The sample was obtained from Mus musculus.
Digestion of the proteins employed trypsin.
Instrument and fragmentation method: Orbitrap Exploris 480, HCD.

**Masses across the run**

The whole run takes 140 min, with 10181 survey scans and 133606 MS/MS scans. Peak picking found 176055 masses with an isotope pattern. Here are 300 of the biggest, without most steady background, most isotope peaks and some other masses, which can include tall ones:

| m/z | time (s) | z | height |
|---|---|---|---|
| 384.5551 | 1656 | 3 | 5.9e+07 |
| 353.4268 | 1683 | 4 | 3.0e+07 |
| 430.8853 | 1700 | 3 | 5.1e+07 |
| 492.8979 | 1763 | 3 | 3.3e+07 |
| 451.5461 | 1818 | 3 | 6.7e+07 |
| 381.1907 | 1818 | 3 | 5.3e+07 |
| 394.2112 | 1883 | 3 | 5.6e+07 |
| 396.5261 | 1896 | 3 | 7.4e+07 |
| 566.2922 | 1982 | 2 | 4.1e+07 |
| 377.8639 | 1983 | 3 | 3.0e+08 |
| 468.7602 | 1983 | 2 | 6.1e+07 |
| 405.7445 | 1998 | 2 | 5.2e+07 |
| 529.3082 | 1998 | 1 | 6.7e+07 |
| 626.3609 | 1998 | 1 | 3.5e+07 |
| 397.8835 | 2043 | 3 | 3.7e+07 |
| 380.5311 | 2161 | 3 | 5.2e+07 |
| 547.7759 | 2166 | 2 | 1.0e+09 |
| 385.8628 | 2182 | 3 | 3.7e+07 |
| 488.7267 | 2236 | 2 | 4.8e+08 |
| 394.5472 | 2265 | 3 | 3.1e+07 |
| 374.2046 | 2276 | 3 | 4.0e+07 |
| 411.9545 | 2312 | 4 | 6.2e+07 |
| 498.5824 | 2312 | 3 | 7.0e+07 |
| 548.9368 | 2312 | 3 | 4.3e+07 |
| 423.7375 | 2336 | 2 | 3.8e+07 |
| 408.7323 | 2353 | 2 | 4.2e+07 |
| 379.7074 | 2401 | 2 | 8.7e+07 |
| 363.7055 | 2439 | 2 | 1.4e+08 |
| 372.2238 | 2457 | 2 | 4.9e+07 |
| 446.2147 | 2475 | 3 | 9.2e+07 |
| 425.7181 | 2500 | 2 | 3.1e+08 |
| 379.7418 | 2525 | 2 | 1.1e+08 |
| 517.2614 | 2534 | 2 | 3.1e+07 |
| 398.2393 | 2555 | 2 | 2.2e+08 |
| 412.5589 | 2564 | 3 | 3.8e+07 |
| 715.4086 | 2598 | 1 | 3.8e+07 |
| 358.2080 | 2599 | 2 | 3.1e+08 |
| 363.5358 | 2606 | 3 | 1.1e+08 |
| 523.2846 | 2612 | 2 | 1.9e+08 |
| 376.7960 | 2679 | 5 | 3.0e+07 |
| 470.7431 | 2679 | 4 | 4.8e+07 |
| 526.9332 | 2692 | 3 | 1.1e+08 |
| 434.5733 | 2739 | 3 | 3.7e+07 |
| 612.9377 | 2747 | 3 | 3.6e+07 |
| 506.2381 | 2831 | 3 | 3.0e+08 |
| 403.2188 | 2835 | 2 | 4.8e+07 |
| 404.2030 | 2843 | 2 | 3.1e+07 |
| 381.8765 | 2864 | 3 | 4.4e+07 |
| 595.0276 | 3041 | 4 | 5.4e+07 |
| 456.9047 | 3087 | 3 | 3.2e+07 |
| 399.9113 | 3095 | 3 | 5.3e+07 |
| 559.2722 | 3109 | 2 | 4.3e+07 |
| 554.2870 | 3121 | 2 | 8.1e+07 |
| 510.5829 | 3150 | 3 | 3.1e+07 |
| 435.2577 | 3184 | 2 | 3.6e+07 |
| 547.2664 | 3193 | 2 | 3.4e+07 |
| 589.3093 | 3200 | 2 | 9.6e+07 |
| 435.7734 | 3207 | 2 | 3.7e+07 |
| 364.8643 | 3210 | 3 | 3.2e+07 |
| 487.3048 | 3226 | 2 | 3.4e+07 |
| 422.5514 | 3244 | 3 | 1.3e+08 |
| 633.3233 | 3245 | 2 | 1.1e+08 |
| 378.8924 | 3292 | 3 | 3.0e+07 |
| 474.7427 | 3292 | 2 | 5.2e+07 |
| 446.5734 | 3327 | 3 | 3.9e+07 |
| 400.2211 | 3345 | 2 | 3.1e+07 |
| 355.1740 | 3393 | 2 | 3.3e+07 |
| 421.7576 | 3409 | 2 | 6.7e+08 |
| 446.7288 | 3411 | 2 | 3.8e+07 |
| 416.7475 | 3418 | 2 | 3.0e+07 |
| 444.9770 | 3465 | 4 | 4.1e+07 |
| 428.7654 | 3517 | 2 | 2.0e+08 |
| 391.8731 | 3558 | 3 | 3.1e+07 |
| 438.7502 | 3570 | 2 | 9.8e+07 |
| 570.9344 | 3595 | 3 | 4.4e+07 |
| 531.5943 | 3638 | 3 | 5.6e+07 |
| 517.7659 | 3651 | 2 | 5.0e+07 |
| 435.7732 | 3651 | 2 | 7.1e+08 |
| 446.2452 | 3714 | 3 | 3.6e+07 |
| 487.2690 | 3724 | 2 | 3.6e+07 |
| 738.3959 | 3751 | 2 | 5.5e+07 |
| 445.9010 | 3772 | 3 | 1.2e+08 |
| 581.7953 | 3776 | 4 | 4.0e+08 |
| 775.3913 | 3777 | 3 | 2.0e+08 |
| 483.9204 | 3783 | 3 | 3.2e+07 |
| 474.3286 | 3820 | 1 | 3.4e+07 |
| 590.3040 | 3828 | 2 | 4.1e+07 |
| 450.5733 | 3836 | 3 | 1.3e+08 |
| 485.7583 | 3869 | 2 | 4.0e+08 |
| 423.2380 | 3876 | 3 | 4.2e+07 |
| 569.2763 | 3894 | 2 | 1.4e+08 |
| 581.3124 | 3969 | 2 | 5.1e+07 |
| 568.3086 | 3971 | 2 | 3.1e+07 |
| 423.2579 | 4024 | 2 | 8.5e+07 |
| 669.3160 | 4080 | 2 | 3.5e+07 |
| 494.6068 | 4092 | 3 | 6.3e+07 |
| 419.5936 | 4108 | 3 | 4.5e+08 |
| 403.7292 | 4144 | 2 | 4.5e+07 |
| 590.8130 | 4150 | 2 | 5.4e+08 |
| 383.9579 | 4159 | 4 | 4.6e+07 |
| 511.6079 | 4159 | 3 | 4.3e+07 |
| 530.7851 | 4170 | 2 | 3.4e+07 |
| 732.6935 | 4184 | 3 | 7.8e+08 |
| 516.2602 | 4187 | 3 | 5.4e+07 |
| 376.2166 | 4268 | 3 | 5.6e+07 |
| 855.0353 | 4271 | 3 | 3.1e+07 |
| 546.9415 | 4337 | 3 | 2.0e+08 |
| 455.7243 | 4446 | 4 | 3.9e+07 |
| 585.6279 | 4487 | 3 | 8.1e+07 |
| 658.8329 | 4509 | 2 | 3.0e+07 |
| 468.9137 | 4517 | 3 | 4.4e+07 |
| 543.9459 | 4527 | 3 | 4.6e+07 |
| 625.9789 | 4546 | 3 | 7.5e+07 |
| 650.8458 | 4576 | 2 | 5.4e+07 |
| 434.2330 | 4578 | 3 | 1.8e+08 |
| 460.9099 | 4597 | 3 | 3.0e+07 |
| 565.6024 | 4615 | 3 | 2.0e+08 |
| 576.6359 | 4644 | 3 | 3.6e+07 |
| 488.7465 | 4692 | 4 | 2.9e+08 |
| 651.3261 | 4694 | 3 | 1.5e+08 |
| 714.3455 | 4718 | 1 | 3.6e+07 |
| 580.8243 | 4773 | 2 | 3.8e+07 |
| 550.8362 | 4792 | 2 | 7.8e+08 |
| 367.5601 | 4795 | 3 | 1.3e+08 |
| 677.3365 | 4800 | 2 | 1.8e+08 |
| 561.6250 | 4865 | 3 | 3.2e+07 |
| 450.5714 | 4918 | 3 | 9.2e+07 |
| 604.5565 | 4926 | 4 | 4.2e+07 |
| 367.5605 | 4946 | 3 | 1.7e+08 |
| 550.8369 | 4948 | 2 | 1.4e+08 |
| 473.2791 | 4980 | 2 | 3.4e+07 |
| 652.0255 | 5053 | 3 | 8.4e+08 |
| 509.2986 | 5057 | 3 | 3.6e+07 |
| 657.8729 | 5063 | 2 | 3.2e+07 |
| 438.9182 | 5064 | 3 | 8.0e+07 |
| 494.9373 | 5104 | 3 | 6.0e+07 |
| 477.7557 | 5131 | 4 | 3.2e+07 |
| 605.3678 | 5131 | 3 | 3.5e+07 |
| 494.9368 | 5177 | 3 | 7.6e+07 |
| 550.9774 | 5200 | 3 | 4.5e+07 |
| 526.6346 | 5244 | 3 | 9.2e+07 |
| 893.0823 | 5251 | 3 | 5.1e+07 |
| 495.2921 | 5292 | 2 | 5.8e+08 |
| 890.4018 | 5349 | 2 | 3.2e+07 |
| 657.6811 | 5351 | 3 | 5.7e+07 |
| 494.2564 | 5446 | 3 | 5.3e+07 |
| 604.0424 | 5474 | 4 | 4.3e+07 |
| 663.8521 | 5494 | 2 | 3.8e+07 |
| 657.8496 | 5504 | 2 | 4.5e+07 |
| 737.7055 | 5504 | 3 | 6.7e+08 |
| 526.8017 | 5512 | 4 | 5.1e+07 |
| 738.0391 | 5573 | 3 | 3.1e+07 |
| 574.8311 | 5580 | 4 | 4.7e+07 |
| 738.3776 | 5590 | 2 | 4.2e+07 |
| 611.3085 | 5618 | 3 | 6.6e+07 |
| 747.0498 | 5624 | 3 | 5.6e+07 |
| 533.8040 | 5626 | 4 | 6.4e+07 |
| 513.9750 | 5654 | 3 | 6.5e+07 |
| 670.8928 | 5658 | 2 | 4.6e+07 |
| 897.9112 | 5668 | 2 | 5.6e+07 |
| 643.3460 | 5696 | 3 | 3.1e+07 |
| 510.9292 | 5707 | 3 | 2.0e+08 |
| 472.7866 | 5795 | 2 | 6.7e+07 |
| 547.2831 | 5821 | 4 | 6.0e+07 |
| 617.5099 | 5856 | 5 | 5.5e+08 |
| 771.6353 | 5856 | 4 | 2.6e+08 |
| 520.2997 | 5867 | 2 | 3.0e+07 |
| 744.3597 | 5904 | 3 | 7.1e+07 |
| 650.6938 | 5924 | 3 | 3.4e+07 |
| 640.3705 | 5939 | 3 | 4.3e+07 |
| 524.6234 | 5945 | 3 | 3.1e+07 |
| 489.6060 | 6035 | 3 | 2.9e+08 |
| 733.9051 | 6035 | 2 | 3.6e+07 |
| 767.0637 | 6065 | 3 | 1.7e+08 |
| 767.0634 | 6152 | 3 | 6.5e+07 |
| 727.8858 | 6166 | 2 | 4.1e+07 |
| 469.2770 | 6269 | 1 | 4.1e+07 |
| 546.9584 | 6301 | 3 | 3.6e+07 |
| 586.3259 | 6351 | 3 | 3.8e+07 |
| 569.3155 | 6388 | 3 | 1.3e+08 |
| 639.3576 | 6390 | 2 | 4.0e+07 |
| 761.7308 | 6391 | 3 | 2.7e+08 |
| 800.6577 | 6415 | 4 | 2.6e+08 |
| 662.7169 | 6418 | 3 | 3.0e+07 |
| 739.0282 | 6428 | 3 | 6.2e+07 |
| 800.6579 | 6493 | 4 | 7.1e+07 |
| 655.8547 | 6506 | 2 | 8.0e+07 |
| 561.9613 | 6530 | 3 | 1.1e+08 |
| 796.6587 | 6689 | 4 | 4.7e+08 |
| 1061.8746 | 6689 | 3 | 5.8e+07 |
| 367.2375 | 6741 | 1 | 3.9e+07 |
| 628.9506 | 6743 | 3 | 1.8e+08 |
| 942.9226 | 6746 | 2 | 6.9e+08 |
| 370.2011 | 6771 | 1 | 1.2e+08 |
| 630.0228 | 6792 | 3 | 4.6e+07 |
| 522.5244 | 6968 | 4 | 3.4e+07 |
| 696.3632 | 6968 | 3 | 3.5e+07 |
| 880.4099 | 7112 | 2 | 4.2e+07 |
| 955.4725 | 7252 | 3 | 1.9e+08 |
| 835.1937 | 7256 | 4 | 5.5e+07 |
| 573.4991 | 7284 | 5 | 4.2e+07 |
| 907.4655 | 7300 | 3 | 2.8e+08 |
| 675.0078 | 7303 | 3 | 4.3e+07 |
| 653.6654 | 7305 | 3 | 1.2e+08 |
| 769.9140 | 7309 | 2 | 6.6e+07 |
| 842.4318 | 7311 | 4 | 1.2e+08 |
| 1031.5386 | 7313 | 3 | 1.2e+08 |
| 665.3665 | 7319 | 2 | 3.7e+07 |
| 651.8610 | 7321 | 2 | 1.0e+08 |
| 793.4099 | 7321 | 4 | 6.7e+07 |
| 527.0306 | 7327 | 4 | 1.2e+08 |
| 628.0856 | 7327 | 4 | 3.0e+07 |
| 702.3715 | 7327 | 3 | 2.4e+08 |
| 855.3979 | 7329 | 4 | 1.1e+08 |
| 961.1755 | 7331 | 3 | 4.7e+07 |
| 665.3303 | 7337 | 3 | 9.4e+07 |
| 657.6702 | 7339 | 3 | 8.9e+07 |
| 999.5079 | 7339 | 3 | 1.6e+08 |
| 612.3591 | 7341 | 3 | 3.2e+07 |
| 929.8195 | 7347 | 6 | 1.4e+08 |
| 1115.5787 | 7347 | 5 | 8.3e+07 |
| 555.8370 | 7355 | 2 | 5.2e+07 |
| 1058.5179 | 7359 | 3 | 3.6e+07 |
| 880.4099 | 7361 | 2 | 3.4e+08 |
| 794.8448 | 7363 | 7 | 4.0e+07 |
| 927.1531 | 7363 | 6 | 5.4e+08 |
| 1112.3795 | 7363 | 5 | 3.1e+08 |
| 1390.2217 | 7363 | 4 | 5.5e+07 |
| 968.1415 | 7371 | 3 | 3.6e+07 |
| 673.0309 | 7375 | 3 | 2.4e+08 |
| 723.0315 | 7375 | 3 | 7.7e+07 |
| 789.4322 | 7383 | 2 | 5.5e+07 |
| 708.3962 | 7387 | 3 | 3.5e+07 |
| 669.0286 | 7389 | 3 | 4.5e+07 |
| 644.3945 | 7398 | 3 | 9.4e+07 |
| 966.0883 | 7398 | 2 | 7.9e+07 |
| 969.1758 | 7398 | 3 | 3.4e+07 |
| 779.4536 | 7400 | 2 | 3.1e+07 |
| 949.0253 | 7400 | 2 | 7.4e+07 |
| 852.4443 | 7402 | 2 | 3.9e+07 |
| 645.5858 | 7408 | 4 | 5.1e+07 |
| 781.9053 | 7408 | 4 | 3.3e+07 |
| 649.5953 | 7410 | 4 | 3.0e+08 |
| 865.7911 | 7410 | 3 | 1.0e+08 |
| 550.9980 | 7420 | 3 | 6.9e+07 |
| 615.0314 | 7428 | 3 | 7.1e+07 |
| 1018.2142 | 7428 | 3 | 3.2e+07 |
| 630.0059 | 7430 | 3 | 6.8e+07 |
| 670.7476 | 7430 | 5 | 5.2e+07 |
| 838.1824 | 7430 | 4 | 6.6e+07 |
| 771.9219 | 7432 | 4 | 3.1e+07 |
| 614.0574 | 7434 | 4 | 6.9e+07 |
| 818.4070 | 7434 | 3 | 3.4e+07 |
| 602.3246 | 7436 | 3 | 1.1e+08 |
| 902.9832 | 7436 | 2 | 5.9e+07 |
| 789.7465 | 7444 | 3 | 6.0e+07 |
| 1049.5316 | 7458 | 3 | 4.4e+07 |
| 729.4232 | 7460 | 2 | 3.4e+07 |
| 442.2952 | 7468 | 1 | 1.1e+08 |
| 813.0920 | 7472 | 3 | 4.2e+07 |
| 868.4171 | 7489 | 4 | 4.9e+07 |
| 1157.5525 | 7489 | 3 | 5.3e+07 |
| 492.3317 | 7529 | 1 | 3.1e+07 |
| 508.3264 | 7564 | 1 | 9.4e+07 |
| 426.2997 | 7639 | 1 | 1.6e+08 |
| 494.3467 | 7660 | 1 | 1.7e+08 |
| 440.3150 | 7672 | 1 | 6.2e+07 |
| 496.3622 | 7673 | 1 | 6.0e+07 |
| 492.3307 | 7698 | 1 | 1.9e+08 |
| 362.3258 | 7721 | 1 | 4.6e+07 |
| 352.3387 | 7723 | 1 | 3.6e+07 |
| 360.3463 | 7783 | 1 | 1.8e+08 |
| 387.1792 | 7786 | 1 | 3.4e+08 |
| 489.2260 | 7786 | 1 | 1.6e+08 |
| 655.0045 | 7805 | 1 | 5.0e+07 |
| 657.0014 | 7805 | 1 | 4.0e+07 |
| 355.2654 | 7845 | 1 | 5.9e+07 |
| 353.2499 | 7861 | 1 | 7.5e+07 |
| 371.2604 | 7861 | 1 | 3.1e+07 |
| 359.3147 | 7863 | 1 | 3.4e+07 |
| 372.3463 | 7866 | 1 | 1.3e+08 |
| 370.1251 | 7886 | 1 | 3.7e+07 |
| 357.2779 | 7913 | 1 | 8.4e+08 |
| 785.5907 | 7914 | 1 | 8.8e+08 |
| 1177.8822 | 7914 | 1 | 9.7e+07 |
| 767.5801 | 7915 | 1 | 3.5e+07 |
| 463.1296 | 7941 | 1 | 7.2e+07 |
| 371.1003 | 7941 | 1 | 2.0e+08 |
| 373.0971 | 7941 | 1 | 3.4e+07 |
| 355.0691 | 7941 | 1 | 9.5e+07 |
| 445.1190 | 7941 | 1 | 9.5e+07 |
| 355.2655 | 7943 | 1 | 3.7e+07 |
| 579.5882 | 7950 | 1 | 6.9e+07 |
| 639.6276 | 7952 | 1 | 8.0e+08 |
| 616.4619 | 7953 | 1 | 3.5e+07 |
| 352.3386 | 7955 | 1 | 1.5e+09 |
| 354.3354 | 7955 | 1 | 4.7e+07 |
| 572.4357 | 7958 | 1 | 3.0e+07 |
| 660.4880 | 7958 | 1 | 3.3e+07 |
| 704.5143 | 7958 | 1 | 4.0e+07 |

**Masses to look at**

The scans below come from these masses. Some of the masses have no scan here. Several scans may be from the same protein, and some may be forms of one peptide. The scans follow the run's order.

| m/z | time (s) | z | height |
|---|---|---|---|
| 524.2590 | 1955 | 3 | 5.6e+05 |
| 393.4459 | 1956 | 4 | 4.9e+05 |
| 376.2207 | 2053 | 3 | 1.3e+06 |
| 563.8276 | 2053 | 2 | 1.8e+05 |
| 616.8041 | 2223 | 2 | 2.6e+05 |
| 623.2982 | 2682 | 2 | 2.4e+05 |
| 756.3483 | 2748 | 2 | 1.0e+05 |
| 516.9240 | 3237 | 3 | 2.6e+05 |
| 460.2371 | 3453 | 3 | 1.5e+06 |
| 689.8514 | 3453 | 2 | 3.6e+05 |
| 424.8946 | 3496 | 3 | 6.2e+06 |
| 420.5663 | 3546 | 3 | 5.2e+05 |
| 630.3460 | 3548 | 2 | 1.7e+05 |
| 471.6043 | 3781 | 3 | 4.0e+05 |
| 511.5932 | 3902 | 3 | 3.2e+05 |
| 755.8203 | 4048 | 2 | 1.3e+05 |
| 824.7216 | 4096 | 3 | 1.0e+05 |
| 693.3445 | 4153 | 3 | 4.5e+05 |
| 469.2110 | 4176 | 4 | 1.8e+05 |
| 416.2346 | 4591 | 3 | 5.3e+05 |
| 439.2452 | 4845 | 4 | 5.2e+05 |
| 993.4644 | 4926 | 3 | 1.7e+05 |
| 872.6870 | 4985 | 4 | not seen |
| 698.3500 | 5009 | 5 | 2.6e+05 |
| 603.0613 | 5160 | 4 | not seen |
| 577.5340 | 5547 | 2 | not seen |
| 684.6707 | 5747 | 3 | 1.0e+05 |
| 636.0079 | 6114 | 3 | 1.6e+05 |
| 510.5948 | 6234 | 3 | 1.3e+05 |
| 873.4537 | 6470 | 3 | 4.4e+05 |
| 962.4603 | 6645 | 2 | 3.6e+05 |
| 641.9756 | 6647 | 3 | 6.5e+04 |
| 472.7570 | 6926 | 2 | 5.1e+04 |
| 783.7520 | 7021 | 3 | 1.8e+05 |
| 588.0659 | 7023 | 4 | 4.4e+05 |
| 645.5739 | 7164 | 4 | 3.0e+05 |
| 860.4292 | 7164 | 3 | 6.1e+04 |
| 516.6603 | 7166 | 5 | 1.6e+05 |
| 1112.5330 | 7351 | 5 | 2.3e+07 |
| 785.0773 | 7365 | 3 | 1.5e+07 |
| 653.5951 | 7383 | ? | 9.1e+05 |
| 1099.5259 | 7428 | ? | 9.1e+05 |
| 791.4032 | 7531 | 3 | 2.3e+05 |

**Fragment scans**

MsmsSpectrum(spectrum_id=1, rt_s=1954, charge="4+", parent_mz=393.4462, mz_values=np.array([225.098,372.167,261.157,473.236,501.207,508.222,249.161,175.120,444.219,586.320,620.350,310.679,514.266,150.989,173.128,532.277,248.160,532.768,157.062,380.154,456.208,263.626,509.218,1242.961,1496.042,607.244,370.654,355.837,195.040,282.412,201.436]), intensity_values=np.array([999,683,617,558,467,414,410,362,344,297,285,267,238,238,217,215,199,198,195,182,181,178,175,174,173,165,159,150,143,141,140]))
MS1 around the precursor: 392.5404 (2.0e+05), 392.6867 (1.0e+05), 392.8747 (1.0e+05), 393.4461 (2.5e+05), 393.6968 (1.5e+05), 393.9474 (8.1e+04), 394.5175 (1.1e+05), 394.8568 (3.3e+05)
Proposed sequence: SHFEANNGKLPDNK (confidence 90%)
Fragment annotation:
* 261.157 = y2
* 473.236 = y4
* 586.320 = y5
* 225.098 = b2
* 372.167 = b3
* 501.207 = b4
* 456.208 = y4-17

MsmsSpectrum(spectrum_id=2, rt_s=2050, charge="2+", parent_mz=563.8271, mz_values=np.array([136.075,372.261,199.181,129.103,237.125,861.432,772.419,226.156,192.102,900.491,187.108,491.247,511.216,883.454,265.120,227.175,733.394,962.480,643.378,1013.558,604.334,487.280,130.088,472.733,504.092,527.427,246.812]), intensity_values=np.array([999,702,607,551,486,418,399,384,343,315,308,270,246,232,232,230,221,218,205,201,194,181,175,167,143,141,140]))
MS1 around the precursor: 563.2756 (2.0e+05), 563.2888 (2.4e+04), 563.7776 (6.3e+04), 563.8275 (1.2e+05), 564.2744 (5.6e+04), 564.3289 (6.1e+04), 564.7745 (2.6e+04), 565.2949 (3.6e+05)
Proposed sequence: ILQEGVDPKK (confidence 99%)
Fragment annotation:
* 372.261 = y3
* 487.280 = y4
* 643.378 = y6
* 772.419 = y7
* 900.491 = y8
* 1013.558 = y9
* 227.175 = b2
* 129.103 = y1-18
* 130.088 = y1-17
* 883.454 = y8-17
* 199.181 = a2

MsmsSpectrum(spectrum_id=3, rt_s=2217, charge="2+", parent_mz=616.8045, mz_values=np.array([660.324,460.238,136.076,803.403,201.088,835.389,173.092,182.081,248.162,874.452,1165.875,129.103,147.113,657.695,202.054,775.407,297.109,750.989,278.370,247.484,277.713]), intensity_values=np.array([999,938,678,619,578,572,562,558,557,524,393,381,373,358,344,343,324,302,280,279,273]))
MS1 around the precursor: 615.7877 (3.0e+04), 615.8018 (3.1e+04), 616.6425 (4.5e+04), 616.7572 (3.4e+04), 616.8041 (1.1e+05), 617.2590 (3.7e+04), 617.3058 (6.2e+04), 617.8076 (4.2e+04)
Proposed sequence: AEGTTIAEPDTK (confidence 99%)
Fragment annotation:
* 147.113 = y1
* 248.162 = y2
* 460.238 = y4
* 660.324 = y6
* 874.452 = y8
* 201.088 = b2
* 129.103 = y1-18
* 173.092 = a2

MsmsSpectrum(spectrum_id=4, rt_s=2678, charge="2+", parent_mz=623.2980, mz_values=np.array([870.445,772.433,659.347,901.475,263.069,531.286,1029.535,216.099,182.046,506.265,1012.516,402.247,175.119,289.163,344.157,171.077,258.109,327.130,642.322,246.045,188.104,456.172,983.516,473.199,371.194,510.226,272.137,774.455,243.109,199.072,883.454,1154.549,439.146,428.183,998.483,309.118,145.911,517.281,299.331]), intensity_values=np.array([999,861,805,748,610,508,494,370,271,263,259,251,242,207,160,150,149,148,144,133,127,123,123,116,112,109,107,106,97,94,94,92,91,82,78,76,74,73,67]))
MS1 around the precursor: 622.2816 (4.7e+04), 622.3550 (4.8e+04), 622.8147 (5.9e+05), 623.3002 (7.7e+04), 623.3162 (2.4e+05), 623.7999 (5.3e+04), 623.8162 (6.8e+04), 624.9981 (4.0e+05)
Proposed sequence: DM(ox)LPQQNIDR (confidence 99%)
Fragment annotation:
* 175.119 = y1
* 517.281 = y4
* 870.445 = y7
* 983.516 = y8
* 263.069 = b2
* 473.199 = b4
* 272.137 = y2-18
* 199.072 = b2-64

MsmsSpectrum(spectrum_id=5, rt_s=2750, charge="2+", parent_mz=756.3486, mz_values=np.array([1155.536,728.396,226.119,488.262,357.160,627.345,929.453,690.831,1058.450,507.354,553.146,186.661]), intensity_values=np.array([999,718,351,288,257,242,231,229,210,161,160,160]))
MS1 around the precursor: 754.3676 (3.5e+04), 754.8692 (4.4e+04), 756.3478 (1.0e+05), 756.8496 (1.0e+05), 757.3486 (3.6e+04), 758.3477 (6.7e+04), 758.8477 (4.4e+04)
Proposed sequence: MPGAPETAPGDGAGAGR (confidence 90%)
Fragment annotation:
* 488.262 = y6
* 929.453 = y11
* 1155.536 = y13
* 690.831 = y16^2+
* 357.160 = b4
* 226.119 = internal PGA

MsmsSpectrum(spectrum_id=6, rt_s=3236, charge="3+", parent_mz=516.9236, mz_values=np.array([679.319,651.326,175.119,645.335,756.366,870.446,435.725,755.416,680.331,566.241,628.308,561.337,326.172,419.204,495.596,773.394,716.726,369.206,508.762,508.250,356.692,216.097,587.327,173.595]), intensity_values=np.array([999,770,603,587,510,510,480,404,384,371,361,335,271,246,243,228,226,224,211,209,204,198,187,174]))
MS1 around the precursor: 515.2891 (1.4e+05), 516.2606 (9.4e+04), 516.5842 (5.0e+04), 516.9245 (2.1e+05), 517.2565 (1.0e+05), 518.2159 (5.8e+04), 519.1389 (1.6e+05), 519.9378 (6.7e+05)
Compared with scan 4, this peptide measures about 303.17 Da heavier. Recurring here: that scan's y1 and y7. Shifted by that mass: that scan's b2 to 566.241 (b4 here).
Proposed sequence: FRDM(ox)LPQQNIDR (confidence 99%)
Fragment annotation:
* 175.119 = y1
* 645.335 = y5
* 773.394 = y6
* 870.446 = y7
* 435.725 = y7^2+
* 419.204 = b3
* 566.241 = b4
* 679.319 = b5
* 628.308 = y5-17
* 756.366 = y6-17
* 651.326 = a5
* 495.596 = precursor-64^3+

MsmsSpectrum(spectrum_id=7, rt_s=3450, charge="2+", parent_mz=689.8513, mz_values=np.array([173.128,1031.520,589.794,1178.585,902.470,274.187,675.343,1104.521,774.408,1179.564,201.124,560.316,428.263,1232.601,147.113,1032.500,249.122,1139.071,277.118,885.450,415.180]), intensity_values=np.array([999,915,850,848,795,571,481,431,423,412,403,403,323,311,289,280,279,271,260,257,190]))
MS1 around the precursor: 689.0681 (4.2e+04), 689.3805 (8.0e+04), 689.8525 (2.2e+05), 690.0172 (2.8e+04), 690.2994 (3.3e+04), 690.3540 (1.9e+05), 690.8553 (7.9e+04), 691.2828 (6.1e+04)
Proposed sequence: SLFEQVDREQK (confidence 99%)
Fragment annotation:
* 147.113 = y1
* 560.316 = y4
* 675.343 = y5
* 774.408 = y6
* 902.470 = y7
* 1031.520 = y8
* 1178.585 = y9
* 589.794 = y9^2+
* 201.124 = b2
* 1104.521 = b9
* 1232.601 = b10
* 885.450 = y7-17
* 173.128 = a2
* 249.122 = internal FE-28
* 277.118 = internal FE

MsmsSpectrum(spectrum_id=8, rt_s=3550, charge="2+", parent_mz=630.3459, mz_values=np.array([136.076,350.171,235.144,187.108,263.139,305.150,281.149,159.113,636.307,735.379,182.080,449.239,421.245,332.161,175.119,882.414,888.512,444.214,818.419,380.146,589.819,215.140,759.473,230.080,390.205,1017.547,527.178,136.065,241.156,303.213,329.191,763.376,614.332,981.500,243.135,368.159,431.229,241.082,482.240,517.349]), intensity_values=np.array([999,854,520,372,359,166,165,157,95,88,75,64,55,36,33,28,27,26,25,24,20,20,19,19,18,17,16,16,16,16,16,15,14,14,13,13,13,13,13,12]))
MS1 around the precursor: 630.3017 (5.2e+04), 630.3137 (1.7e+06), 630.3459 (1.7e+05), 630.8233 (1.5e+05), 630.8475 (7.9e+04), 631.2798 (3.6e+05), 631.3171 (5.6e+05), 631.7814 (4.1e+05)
Proposed sequence: ELEEEITLRK (confidence 90%)
Fragment annotation:
* 303.213 = y2
* 517.349 = y4
* 759.473 = y6
* 888.512 = y7
* 1017.547 = y8
* 243.135 = b2
* 215.140 = a2
Probably co-isolated: TDYM(ox)VGSYGPR (2+, m/z 631.28): y1 175.119, y3 329.191, b3 380.146, b4 527.178, y6 636.307, y7 735.379, y8 882.414

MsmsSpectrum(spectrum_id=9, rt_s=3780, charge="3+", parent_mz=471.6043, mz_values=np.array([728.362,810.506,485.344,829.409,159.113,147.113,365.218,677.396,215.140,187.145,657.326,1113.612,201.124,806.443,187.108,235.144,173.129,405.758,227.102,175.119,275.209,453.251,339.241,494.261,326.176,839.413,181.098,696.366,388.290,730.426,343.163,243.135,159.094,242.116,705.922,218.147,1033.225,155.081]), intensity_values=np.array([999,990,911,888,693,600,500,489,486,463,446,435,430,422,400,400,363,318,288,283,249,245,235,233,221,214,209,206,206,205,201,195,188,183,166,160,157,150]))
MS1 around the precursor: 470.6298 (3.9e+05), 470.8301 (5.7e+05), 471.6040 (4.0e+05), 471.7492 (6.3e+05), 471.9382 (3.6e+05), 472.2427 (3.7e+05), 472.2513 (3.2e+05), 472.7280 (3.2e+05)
Proposed sequence: ISVSDTPEVPIKK (confidence 99%)
Fragment annotation:
* 147.113 = y1
* 275.209 = y2
* 388.290 = y3
* 485.344 = y4
* 810.506 = y7
* 405.758 = y7^2+
* 1113.612 = y10
* 201.124 = b2
* 829.409 = b8
* 173.129 = a2
* 339.241 = internal PIK

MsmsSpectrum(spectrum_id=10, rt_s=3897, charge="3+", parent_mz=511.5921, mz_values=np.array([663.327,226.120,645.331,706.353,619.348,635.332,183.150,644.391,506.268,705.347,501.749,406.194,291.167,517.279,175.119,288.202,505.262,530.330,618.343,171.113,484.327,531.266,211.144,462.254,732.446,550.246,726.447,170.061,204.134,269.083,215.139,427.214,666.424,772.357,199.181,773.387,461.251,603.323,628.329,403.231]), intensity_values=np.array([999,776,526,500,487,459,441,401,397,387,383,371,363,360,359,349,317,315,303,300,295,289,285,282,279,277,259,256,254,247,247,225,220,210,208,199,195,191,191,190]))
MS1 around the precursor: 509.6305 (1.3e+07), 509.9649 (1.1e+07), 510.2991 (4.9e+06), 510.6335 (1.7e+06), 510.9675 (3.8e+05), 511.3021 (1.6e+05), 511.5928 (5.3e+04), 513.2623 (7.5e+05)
Against scan 6, this peptide measures about 15.99 Da lighter. The peaks in common include that scan's y1, y5 and y6. Moved by the same mass: that scan's b4 to 550.246, b5 to 663.327.
Proposed sequence: FRDMLPQQNIDR (confidence 99%)
Fragment annotation:
* 175.119 = y1
* 403.231 = y3
* 517.279 = y4
* 645.331 = y5
* 773.387 = y6
* 550.246 = b4
* 663.327 = b5
* 427.214 = y7-17^2+
* 635.332 = a5

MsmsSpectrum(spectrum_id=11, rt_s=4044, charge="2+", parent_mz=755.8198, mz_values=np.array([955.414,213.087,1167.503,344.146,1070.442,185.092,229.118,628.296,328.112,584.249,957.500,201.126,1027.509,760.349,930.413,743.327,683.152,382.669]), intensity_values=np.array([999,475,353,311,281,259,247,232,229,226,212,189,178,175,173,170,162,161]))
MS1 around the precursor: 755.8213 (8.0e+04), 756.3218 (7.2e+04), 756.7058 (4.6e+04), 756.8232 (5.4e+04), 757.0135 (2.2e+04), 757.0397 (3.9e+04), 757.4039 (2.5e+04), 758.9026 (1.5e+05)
Proposed sequence: LDDPDPDDGFNYK (confidence 90%)
Fragment annotation:
* 743.327 = y6
* 955.414 = y8
* 1070.442 = y9
* 1167.503 = y10
* 584.249 = y10^2+
* 229.118 = b2
* 344.146 = b3
* 201.126 = a2
* 185.092 = internal DP-28
* 213.087 = internal DP
* 328.112 = internal DDP

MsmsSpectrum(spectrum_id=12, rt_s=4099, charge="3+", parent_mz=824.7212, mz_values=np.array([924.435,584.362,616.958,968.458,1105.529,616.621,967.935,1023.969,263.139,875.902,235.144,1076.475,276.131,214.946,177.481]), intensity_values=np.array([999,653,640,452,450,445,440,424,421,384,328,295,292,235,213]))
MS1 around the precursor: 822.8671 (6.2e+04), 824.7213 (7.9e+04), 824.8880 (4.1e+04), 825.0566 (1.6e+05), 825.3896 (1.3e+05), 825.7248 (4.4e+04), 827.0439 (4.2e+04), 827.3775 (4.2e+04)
Proposed sequence: VYFQSPPGAAGEGPGGADDDGPVRR (confidence 60%)
Fragment annotation:
* 584.362 = y5
* 875.902 = y19^2+
* 924.435 = y20^2+
* 967.935 = y21^2+
* 1105.529 = y23^2+
* 263.139 = b2
* 235.144 = a2

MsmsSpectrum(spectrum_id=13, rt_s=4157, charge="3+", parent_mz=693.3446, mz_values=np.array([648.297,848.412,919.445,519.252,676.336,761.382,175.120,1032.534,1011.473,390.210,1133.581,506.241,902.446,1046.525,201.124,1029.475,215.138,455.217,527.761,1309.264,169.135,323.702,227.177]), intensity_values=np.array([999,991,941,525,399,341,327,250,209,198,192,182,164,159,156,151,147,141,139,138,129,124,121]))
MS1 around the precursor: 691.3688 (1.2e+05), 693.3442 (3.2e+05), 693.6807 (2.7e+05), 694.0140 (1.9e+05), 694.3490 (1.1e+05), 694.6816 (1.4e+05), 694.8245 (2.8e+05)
Proposed sequence: QELTEKDTTIASLEETNR (confidence 99%)
Fragment annotation:
* 175.120 = y1
* 390.210 = y3
* 519.252 = y4
* 648.297 = y5
* 761.382 = y6
* 848.412 = y7
* 919.445 = y8
* 1032.534 = y9
* 1133.581 = y10
* 902.446 = y16-17^2+
* 455.217 = b4-17
* 1029.475 = b9-17
* 201.124 = internal SL
* 215.138 = internal LT

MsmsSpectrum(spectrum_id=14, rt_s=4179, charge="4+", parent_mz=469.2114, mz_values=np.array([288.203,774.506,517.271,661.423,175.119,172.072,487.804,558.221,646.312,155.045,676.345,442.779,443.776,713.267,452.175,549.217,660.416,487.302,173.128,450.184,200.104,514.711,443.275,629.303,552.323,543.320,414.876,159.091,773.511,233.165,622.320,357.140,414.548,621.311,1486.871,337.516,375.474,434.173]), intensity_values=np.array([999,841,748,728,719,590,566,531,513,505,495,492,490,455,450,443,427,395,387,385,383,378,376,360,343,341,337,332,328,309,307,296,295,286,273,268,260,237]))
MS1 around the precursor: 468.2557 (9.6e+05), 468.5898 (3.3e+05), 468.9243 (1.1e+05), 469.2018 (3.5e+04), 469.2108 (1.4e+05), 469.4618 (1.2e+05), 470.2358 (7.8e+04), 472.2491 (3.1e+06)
Proposed sequence: HGEHHDWESLENDLR (confidence 99%)
Fragment annotation:
* 175.119 = y1
* 288.203 = y2
* 517.271 = y4
* 646.312 = y5
* 713.267 = b6
* 357.140 = b6^2+
* 450.184 = b7^2+
* 514.711 = b8^2+
* 558.221 = b9^2+
* 549.217 = b9-18^2+
* 159.091 = imm(W)

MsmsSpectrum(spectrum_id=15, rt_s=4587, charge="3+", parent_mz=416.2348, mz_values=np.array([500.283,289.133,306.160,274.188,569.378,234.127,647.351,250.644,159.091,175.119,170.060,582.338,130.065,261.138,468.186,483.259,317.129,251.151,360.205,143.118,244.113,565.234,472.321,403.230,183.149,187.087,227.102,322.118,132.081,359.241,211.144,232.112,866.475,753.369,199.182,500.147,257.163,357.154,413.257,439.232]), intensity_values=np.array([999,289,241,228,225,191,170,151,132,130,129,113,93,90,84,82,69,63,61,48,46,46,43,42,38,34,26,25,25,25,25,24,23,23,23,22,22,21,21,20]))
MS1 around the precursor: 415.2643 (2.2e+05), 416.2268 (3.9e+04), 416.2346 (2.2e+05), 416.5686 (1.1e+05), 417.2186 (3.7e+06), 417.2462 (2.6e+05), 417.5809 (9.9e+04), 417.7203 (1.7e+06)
Proposed sequence: DSHQPLPLLAR (confidence 90%)
Fragment annotation:
* 175.119 = y1
* 359.241 = y3
* 472.321 = y4
* 569.378 = y5
* 468.186 = b4
* 565.234 = b5
* 322.118 = b3-18

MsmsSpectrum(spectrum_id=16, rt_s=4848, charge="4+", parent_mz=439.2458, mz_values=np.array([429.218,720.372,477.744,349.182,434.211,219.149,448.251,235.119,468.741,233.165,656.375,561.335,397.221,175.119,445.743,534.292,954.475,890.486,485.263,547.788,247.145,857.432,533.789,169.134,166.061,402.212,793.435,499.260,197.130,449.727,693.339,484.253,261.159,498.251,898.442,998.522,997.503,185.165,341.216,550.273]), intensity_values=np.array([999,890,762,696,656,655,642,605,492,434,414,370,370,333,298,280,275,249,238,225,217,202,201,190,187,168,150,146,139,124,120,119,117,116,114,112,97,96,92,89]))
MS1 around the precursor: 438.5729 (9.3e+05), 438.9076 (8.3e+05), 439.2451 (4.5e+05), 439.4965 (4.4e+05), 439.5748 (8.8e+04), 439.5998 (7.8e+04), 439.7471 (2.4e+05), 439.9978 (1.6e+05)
Proposed sequence: AGHFDKEIVPVLVSSR (confidence 90%)
Fragment annotation:
* 175.119 = y1
* 349.182 = y3
* 448.251 = y4
* 561.335 = y5
* 898.442 = b8
* 449.727 = b8^2+
* 997.503 = b9
* 499.260 = b9^2+
* 547.788 = b10^2+

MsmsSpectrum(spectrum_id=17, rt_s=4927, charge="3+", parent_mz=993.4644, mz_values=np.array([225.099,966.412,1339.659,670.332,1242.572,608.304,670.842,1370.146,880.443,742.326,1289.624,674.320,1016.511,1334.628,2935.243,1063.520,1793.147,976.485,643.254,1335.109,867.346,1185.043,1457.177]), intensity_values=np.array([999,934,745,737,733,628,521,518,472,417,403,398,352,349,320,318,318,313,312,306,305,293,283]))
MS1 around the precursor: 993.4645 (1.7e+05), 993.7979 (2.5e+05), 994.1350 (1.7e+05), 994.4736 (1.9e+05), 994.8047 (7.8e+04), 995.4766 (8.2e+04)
Proposed sequence: SHPSEAEEVPVSFDQPPEGTHLPSYNK (confidence 60%)
Fragment annotation:
* 608.304 = y5
* 1016.511 = y9
* 1339.659 = y12
* 670.332 = y12^2+
* 225.099 = b2
* 867.346 = b8
* 966.412 = b9
* 643.254 = internal PSEAEE

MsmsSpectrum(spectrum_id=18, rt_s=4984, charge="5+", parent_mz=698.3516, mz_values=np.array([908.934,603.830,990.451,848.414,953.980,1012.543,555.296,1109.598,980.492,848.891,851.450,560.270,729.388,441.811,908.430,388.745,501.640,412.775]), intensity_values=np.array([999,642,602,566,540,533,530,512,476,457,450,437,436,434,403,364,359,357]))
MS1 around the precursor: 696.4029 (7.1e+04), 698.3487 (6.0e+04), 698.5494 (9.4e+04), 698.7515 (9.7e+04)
Proposed sequence: HIRQEEKEEVTMNAPMTSVAPPPSVLSQEPR (confidence 60%)
Fragment annotation:
* 729.388 = y6
* 1012.543 = y9
* 1109.598 = y10
* 555.296 = y10^2+
* 603.830 = y11^2+
* 848.414 = b14^2+
* 980.492 = y19-18^2+

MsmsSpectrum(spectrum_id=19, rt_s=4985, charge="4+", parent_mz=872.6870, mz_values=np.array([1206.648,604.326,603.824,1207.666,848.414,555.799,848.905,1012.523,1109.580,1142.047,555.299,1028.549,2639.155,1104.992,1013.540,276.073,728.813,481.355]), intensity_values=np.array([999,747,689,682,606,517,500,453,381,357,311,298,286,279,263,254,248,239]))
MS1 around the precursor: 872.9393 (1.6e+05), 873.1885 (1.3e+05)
Proposed sequence: HIRQEEKEEVTMNAPMTSVAPPPSVLSQEPR (confidence 60%)
Fragment annotation:
* 1012.523 = y9
* 1109.580 = y10
* 555.299 = y10^2+
* 1206.648 = y11
* 603.824 = y11^2+
* 848.414 = b14^2+
* 604.326 = y11^2+ 13C

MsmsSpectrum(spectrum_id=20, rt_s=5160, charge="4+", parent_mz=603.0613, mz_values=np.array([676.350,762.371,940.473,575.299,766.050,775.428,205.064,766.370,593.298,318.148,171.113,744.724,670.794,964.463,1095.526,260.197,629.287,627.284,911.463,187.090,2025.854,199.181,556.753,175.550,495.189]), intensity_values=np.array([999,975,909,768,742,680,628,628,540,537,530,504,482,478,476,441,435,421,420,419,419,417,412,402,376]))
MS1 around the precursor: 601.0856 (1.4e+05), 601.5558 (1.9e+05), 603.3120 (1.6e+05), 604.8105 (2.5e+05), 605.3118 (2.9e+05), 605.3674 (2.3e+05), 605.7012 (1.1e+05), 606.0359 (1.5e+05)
Proposed sequence: LGM(ox)IVDKIDADKDGFVTEGELK (confidence 90%)
Fragment annotation:
* 260.197 = y2
* 575.299 = y5
* 676.350 = y6
* 775.428 = y7
* 762.371 = y14^2+
* 940.473 = y17^2+
* 766.050 = y21^3+
* 171.113 = b2
* 318.148 = b3
* 205.064 = internal GM(ox)

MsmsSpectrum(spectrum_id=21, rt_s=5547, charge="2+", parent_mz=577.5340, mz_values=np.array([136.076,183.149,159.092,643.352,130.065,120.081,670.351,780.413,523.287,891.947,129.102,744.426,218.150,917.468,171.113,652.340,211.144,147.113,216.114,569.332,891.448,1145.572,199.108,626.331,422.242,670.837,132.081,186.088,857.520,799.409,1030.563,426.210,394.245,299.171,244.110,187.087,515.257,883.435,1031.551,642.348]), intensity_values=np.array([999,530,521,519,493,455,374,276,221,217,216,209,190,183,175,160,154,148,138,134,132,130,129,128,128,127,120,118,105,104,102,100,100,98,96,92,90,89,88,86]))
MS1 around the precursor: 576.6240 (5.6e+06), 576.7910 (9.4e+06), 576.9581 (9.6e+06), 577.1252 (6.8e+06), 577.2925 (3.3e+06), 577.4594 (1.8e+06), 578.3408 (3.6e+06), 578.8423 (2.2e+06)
Proposed sequence: unassigned

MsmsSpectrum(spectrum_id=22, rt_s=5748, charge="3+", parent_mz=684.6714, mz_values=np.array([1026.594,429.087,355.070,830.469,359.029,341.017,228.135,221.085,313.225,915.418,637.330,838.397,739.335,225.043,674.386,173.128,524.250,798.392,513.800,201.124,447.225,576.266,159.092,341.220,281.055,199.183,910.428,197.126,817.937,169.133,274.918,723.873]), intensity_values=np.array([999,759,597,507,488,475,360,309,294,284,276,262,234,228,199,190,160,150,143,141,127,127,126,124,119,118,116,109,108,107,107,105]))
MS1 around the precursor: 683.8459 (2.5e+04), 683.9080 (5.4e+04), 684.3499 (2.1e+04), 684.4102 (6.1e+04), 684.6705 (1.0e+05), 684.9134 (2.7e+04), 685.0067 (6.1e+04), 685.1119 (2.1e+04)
Proposed sequence: SHLDAIYDVTVVYEGNEK (confidence 90%)
Fragment annotation:
* 447.225 = y4
* 576.266 = y5
* 739.335 = y6
* 838.397 = y7
* 524.250 = b5
* 637.330 = b6
* 915.418 = b8

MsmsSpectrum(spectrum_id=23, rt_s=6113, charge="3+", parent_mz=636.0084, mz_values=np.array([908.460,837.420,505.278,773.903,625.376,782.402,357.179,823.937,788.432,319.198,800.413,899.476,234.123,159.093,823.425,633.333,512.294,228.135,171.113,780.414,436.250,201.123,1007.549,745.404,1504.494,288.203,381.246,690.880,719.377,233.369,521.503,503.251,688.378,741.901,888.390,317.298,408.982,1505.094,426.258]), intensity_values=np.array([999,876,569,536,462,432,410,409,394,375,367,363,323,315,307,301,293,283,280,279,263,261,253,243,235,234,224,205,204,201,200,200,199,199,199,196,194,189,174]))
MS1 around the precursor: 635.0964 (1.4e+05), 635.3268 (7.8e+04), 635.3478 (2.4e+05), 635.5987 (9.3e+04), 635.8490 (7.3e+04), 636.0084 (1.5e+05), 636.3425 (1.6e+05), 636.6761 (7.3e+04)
Proposed sequence: LNEIKDSVVAGFQWATK (confidence 99%)
Fragment annotation:
* 319.198 = y3
* 505.278 = y4
* 633.333 = y5
* 780.414 = y6
* 837.420 = y7
* 908.460 = y8
* 1007.549 = y9
* 228.135 = b2
* 357.179 = b3
* 800.413 = b7
* 899.476 = b8
* 782.402 = b7-18
* 171.113 = internal VA
* 159.093 = imm(W)

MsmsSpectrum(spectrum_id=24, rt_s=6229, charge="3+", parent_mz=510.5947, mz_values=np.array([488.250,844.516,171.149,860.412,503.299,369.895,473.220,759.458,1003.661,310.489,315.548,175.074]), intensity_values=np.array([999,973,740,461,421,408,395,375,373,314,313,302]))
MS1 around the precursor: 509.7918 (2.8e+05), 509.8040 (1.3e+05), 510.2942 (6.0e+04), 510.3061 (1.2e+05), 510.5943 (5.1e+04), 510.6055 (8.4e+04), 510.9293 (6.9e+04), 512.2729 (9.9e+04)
Proposed sequence: TLEEILEDVPESR (confidence 60%)
Fragment annotation:
* 488.250 = y4
* 473.220 = b4

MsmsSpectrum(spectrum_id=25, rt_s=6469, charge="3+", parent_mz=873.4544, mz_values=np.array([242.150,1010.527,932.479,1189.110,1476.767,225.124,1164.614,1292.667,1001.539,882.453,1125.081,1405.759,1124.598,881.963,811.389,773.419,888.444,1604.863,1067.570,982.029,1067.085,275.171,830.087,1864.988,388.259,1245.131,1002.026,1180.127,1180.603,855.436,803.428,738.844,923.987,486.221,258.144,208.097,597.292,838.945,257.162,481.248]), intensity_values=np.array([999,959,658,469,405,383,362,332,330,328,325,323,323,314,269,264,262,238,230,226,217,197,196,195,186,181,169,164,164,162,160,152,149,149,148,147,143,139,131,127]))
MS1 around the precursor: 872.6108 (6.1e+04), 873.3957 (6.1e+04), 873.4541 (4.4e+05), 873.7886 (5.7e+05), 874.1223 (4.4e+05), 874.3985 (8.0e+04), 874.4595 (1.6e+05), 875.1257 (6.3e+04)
Proposed sequence: LQEDLGVTSAQALQYLDRNDLQK (confidence 99%)
Fragment annotation:
* 275.171 = y2
* 388.259 = y3
* 773.419 = y6
* 888.444 = y7
* 1001.539 = y8
* 1164.614 = y9
* 1292.667 = y10
* 1405.759 = y11
* 1476.767 = y12
* 1604.863 = y13
* 881.963 = y15^2+
* 932.479 = y16^2+
* 982.029 = y17^2+
* 1010.527 = y18^2+
* 1067.085 = y19^2+
* 1124.598 = y20^2+
* 1189.110 = y21^2+
* 242.150 = b2
* 486.221 = b4
* 257.162 = y2-18
* 258.144 = y2-17
* 923.987 = y16-17^2+
* 1002.026 = y18-17^2+
* 1180.127 = y21-18^2+
* 1180.603 = y21-17^2+
* 225.124 = b2-17

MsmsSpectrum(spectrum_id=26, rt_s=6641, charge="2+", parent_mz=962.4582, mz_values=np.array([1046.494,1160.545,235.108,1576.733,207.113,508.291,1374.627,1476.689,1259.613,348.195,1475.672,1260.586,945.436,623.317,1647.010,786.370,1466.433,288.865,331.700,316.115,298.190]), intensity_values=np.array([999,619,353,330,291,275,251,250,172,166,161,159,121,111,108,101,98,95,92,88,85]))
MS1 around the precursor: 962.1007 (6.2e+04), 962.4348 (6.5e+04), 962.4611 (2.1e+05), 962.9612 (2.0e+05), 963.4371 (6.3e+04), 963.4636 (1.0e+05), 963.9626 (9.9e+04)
Proposed sequence: SFITTDVNPYYDSFVR (confidence 99%)
Fragment annotation:
* 508.291 = y4
* 623.317 = y5
* 786.370 = y6
* 1046.494 = y8
* 1160.545 = y9
* 1259.613 = y10
* 1374.627 = y11
* 1475.672 = y12
* 1576.733 = y13
* 235.108 = b2
* 348.195 = b3
* 207.113 = a2

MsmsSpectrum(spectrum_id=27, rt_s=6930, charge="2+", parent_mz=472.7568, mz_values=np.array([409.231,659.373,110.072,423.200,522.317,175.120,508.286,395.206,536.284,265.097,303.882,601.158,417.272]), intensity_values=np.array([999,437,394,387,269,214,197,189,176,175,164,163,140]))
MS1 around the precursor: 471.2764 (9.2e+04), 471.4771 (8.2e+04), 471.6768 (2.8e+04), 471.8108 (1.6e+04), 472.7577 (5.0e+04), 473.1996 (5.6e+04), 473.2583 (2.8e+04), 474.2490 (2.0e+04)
Proposed sequence: GDLHIPHR (confidence 99%)
Fragment annotation:
* 175.120 = y1
* 409.231 = y3
* 522.317 = y4
* 659.373 = y5
* 423.200 = b4
* 536.284 = b5
* 395.206 = a4
* 508.286 = a5
* 110.072 = imm(H)

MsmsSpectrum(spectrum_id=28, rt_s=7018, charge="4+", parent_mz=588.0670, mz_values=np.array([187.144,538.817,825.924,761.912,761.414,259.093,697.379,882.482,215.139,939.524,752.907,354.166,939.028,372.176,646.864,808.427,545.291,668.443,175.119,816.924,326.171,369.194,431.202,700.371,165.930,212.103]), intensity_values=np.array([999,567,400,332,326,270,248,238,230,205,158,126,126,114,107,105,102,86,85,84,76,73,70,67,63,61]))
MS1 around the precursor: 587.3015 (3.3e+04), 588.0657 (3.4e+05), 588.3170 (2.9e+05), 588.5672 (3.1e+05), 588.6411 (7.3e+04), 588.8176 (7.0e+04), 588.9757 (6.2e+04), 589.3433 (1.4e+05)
Proposed sequence: TIEELLEQTTDHRDGLPLLR (confidence 99%)
Fragment annotation:
* 175.119 = y1
* 668.443 = y6
* 538.817 = y9^2+
* 646.864 = y11^2+
* 697.379 = y12^2+
* 761.414 = y13^2+
* 825.924 = y14^2+
* 882.482 = y15^2+
* 939.028 = y16^2+
* 215.139 = b2
* 752.907 = y13-17^2+
* 816.924 = y14-18^2+
* 326.171 = b3-18
* 187.144 = a2
* 259.093 = internal EE
* 354.166 = internal IEE-18
* 372.176 = internal IEE
* 761.912 = y13^2+ 13C
* 939.524 = y16^2+ 13C

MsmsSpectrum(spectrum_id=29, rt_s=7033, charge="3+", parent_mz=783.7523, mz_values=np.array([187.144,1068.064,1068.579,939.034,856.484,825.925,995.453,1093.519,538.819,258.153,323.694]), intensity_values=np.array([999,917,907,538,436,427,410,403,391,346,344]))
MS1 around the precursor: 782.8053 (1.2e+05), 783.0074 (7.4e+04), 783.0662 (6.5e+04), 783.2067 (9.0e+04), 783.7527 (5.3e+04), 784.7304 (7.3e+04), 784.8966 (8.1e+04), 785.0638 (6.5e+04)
The same neutral mass as scan 28, in a different charge state and at about the same time. The peaks in common include that scan's y9^2+, y14^2+ and y16^2+.
Proposed sequence: TIEELLEQTTDHRDGLPLLR (confidence 60%)
Fragment annotation:
* 538.819 = y9^2+
* 825.925 = y14^2+
* 939.034 = y16^2+
* 1068.064 = y18^2+
* 187.144 = a2

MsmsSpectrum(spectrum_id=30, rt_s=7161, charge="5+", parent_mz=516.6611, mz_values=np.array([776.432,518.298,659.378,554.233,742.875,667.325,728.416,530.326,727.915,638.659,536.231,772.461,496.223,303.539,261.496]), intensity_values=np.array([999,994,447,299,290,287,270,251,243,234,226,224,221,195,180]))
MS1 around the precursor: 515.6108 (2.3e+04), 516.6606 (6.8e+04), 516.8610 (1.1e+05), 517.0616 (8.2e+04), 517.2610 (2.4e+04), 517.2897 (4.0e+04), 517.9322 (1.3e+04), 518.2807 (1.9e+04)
Proposed sequence: TNHSNIMDDPFIREHIEELLR (confidence 90%)
Fragment annotation:
* 530.326 = y4
* 659.378 = y5
* 772.461 = y6
* 727.915 = y11^2+
* 776.432 = y12^2+
* 554.233 = b5
* 667.325 = b6
* 536.231 = b5-18
* 728.416 = y11^2+ 13C

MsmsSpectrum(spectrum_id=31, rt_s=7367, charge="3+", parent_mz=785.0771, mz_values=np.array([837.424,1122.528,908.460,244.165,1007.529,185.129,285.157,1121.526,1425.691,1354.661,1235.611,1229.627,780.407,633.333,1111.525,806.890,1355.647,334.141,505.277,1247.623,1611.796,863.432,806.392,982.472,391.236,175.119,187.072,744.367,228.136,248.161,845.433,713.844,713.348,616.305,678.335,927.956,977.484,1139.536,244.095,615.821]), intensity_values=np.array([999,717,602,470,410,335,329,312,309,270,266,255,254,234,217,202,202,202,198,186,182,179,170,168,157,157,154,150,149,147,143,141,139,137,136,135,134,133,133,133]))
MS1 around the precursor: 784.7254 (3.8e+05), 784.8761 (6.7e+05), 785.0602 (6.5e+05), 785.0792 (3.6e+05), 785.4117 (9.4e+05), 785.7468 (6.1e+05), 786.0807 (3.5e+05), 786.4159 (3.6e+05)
Compared with scan 23, this peptide measures about 447.21 Da heavier. Recurring here: scan 23's y4, y5, y6, y7, y8 and y9. Moved by the same mass: that scan's b7 to 1247.623 (b11 here).
Proposed sequence: GVQYLNEIKDSVVAGFQWATK (confidence 90%)
Fragment annotation:
* 248.161 = y2
* 505.277 = y4
* 633.333 = y5
* 780.407 = y6
* 837.424 = y7
* 908.460 = y8
* 1007.529 = y9
* 285.157 = b3
* 1247.623 = b11
* 616.305 = y5-17
* 1229.627 = b11-18
* 228.136 = internal VAG

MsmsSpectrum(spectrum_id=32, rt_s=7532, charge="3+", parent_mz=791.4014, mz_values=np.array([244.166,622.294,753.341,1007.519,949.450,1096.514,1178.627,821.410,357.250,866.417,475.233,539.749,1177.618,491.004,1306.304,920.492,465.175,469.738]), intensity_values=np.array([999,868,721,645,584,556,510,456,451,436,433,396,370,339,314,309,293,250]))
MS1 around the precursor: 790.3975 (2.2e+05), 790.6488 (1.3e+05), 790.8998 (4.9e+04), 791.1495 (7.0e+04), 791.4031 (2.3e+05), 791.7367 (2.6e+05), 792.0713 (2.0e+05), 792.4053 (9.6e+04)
Proposed sequence: HNLQEMLTEVGLSVDYWLPK (confidence 99%)
Fragment annotation:
* 244.166 = y2
* 357.250 = y3
* 821.410 = y6
* 920.492 = y7
* 1007.519 = y8
* 1177.618 = y10
* 622.294 = b5
* 753.341 = b6
* 866.417 = b7
* 1096.514 = b9
* 475.233 = b4-18
* 949.450 = b8-18
* 539.749 = b9-18^2+
* 465.175 = internal DYW
* 1178.627 = y10 13C

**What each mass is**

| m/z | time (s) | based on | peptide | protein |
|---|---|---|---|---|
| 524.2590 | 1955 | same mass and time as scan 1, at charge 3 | SHFEANNGKLPDNK | Lars1 |
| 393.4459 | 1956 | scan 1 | SHFEANNGKLPDNK | Lars1 |
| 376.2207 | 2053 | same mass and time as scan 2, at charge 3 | ILQEGVDPKK | Hadha |
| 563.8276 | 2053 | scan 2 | ILQEGVDPKK | Hadha |
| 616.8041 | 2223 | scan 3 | AEGTTIAEPDTK | Rcsd1 |
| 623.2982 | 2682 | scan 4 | DM(ox)LPQQNIDR | Sting1 |
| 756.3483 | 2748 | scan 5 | MPGAPETAPGDGAGAGR | a variant or close relative of Rock2 |
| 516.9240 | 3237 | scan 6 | FRDM(ox)LPQQNIDR | Sting1 |
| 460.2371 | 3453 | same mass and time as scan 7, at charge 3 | SLFEQVDREQK | Dhrs1 |
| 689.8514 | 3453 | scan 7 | SLFEQVDREQK | Dhrs1 |
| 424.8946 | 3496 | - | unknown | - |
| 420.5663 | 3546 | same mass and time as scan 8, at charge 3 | ELEEEITLRK | Rock2 |
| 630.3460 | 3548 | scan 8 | ELEEEITLRK | Rock2 |
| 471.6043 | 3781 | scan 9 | ISVSDTPEVPIKK | Dusp15 |
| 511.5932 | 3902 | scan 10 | FRDMLPQQNIDR | Sting1 |
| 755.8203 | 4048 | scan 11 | LDDPDPDDGFNYK | Calu |
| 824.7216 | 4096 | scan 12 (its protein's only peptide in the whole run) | VYFQSPPGAAGEGPGGADDDGPVRR (uncertain) | Ppp1r14b, if the peptide is right (rests on one peptide) |
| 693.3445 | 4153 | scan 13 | QELTEKDTTIASLEETNR | Rock2 |
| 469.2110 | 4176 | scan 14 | HGEHHDWESLENDLR | Gvin1 |
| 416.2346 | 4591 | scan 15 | DSHQPLPLLAR | Dusp15 |
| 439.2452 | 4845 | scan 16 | AGHFDKEIVPVLVSSR | Acat2 |
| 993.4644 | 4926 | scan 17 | SHPSEAEEVPVSFDQPPEGTHLPSYNK (uncertain) | Rcsd1, if the peptide is right |
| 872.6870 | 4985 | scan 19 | HIRQEEKEEVTMNAPMTSVAPPPSVLSQEPR (uncertain) | Sting1, if the peptide is right |
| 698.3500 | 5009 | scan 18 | HIRQEEKEEVTMNAPMTSVAPPPSVLSQEPR (uncertain) | Sting1, if the peptide is right |
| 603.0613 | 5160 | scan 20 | LGM(ox)IVDKIDADKDGFVTEGELK | a variant or close relative of Calu |
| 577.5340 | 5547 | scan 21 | unknown | - |
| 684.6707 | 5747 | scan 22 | SHLDAIYDVTVVYEGNEK | Agpat5 |
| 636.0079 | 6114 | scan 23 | LNEIKDSVVAGFQWATK | Eef2 |
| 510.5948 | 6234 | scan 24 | TLEEILEDVPESR (uncertain) | Sting1, if the peptide is right |
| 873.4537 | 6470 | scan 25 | LQEDLGVTSAQALQYLDRNDLQK | Gvin1 |
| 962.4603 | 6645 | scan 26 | SFITTDVNPYYDSFVR | Lars1 |
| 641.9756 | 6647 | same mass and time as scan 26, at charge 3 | SFITTDVNPYYDSFVR | Lars1 |
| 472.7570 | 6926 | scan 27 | GDLHIPHR | Vps29 |
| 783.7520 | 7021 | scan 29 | TIEELLEQTTDHRDGLPLLR (uncertain) | Gvin1, if the peptide is right |
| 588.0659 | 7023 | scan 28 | TIEELLEQTTDHRDGLPLLR | Gvin1 |
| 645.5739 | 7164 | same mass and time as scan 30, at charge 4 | TNHSNIMDDPFIREHIEELLR | Cops2 |
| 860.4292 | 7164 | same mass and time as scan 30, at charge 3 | TNHSNIMDDPFIREHIEELLR | Cops2 |
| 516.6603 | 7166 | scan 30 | TNHSNIMDDPFIREHIEELLR | Cops2 |
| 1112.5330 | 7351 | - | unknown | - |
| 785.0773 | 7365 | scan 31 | GVQYLNEIKDSVVAGFQWATK | Eef2 |
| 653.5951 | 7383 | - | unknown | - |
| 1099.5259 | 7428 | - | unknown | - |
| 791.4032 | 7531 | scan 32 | HNLQEMLTEVGLSVDYWLPK | Gvin1 |

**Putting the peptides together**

- Scans 1 and 26: 2 peptides of Leucine--tRNA ligase, cytoplasmic (Lars1, Q8BMJ2). These scans cover residues 206-221 and 959-972 of its 1178 residues.
- Scans 4, 6 and 10: 2 peptides of Stimulator of interferon genes protein (Sting1, Q3TBT3). These scans cover residues 220-231 of its 378 residues. Scans 18, 19 and 24 may belong here too.
- Scans 5, 8 and 13: 3 peptides of Rho-associated protein kinase 2 (Rock2, P70336) or of its close relatives.
- Scans 9 and 15: 2 peptides of Dual specificity protein phosphatase 15 (Dusp15, Q8R4V2). These scans cover residues 53-65 and 207-217 of its 235 residues.
- Scans 11 and 20: 2 peptides of Calumenin (Calu, O35887) or of its close relatives.
- Scans 14, 25, 28 and 32: 4 peptides of Interferon-induced very large GTPase 1 (Gvin1, Q80SU7). These scans cover residues 19-61, 323-342 and 799-813 of its 2427 residues. Scan 29 may belong here too.
- Scans 23 and 31: 2 peptides of Elongation factor 2 (Eef2, P58252). These scans cover residues 668-688 of its 858 residues.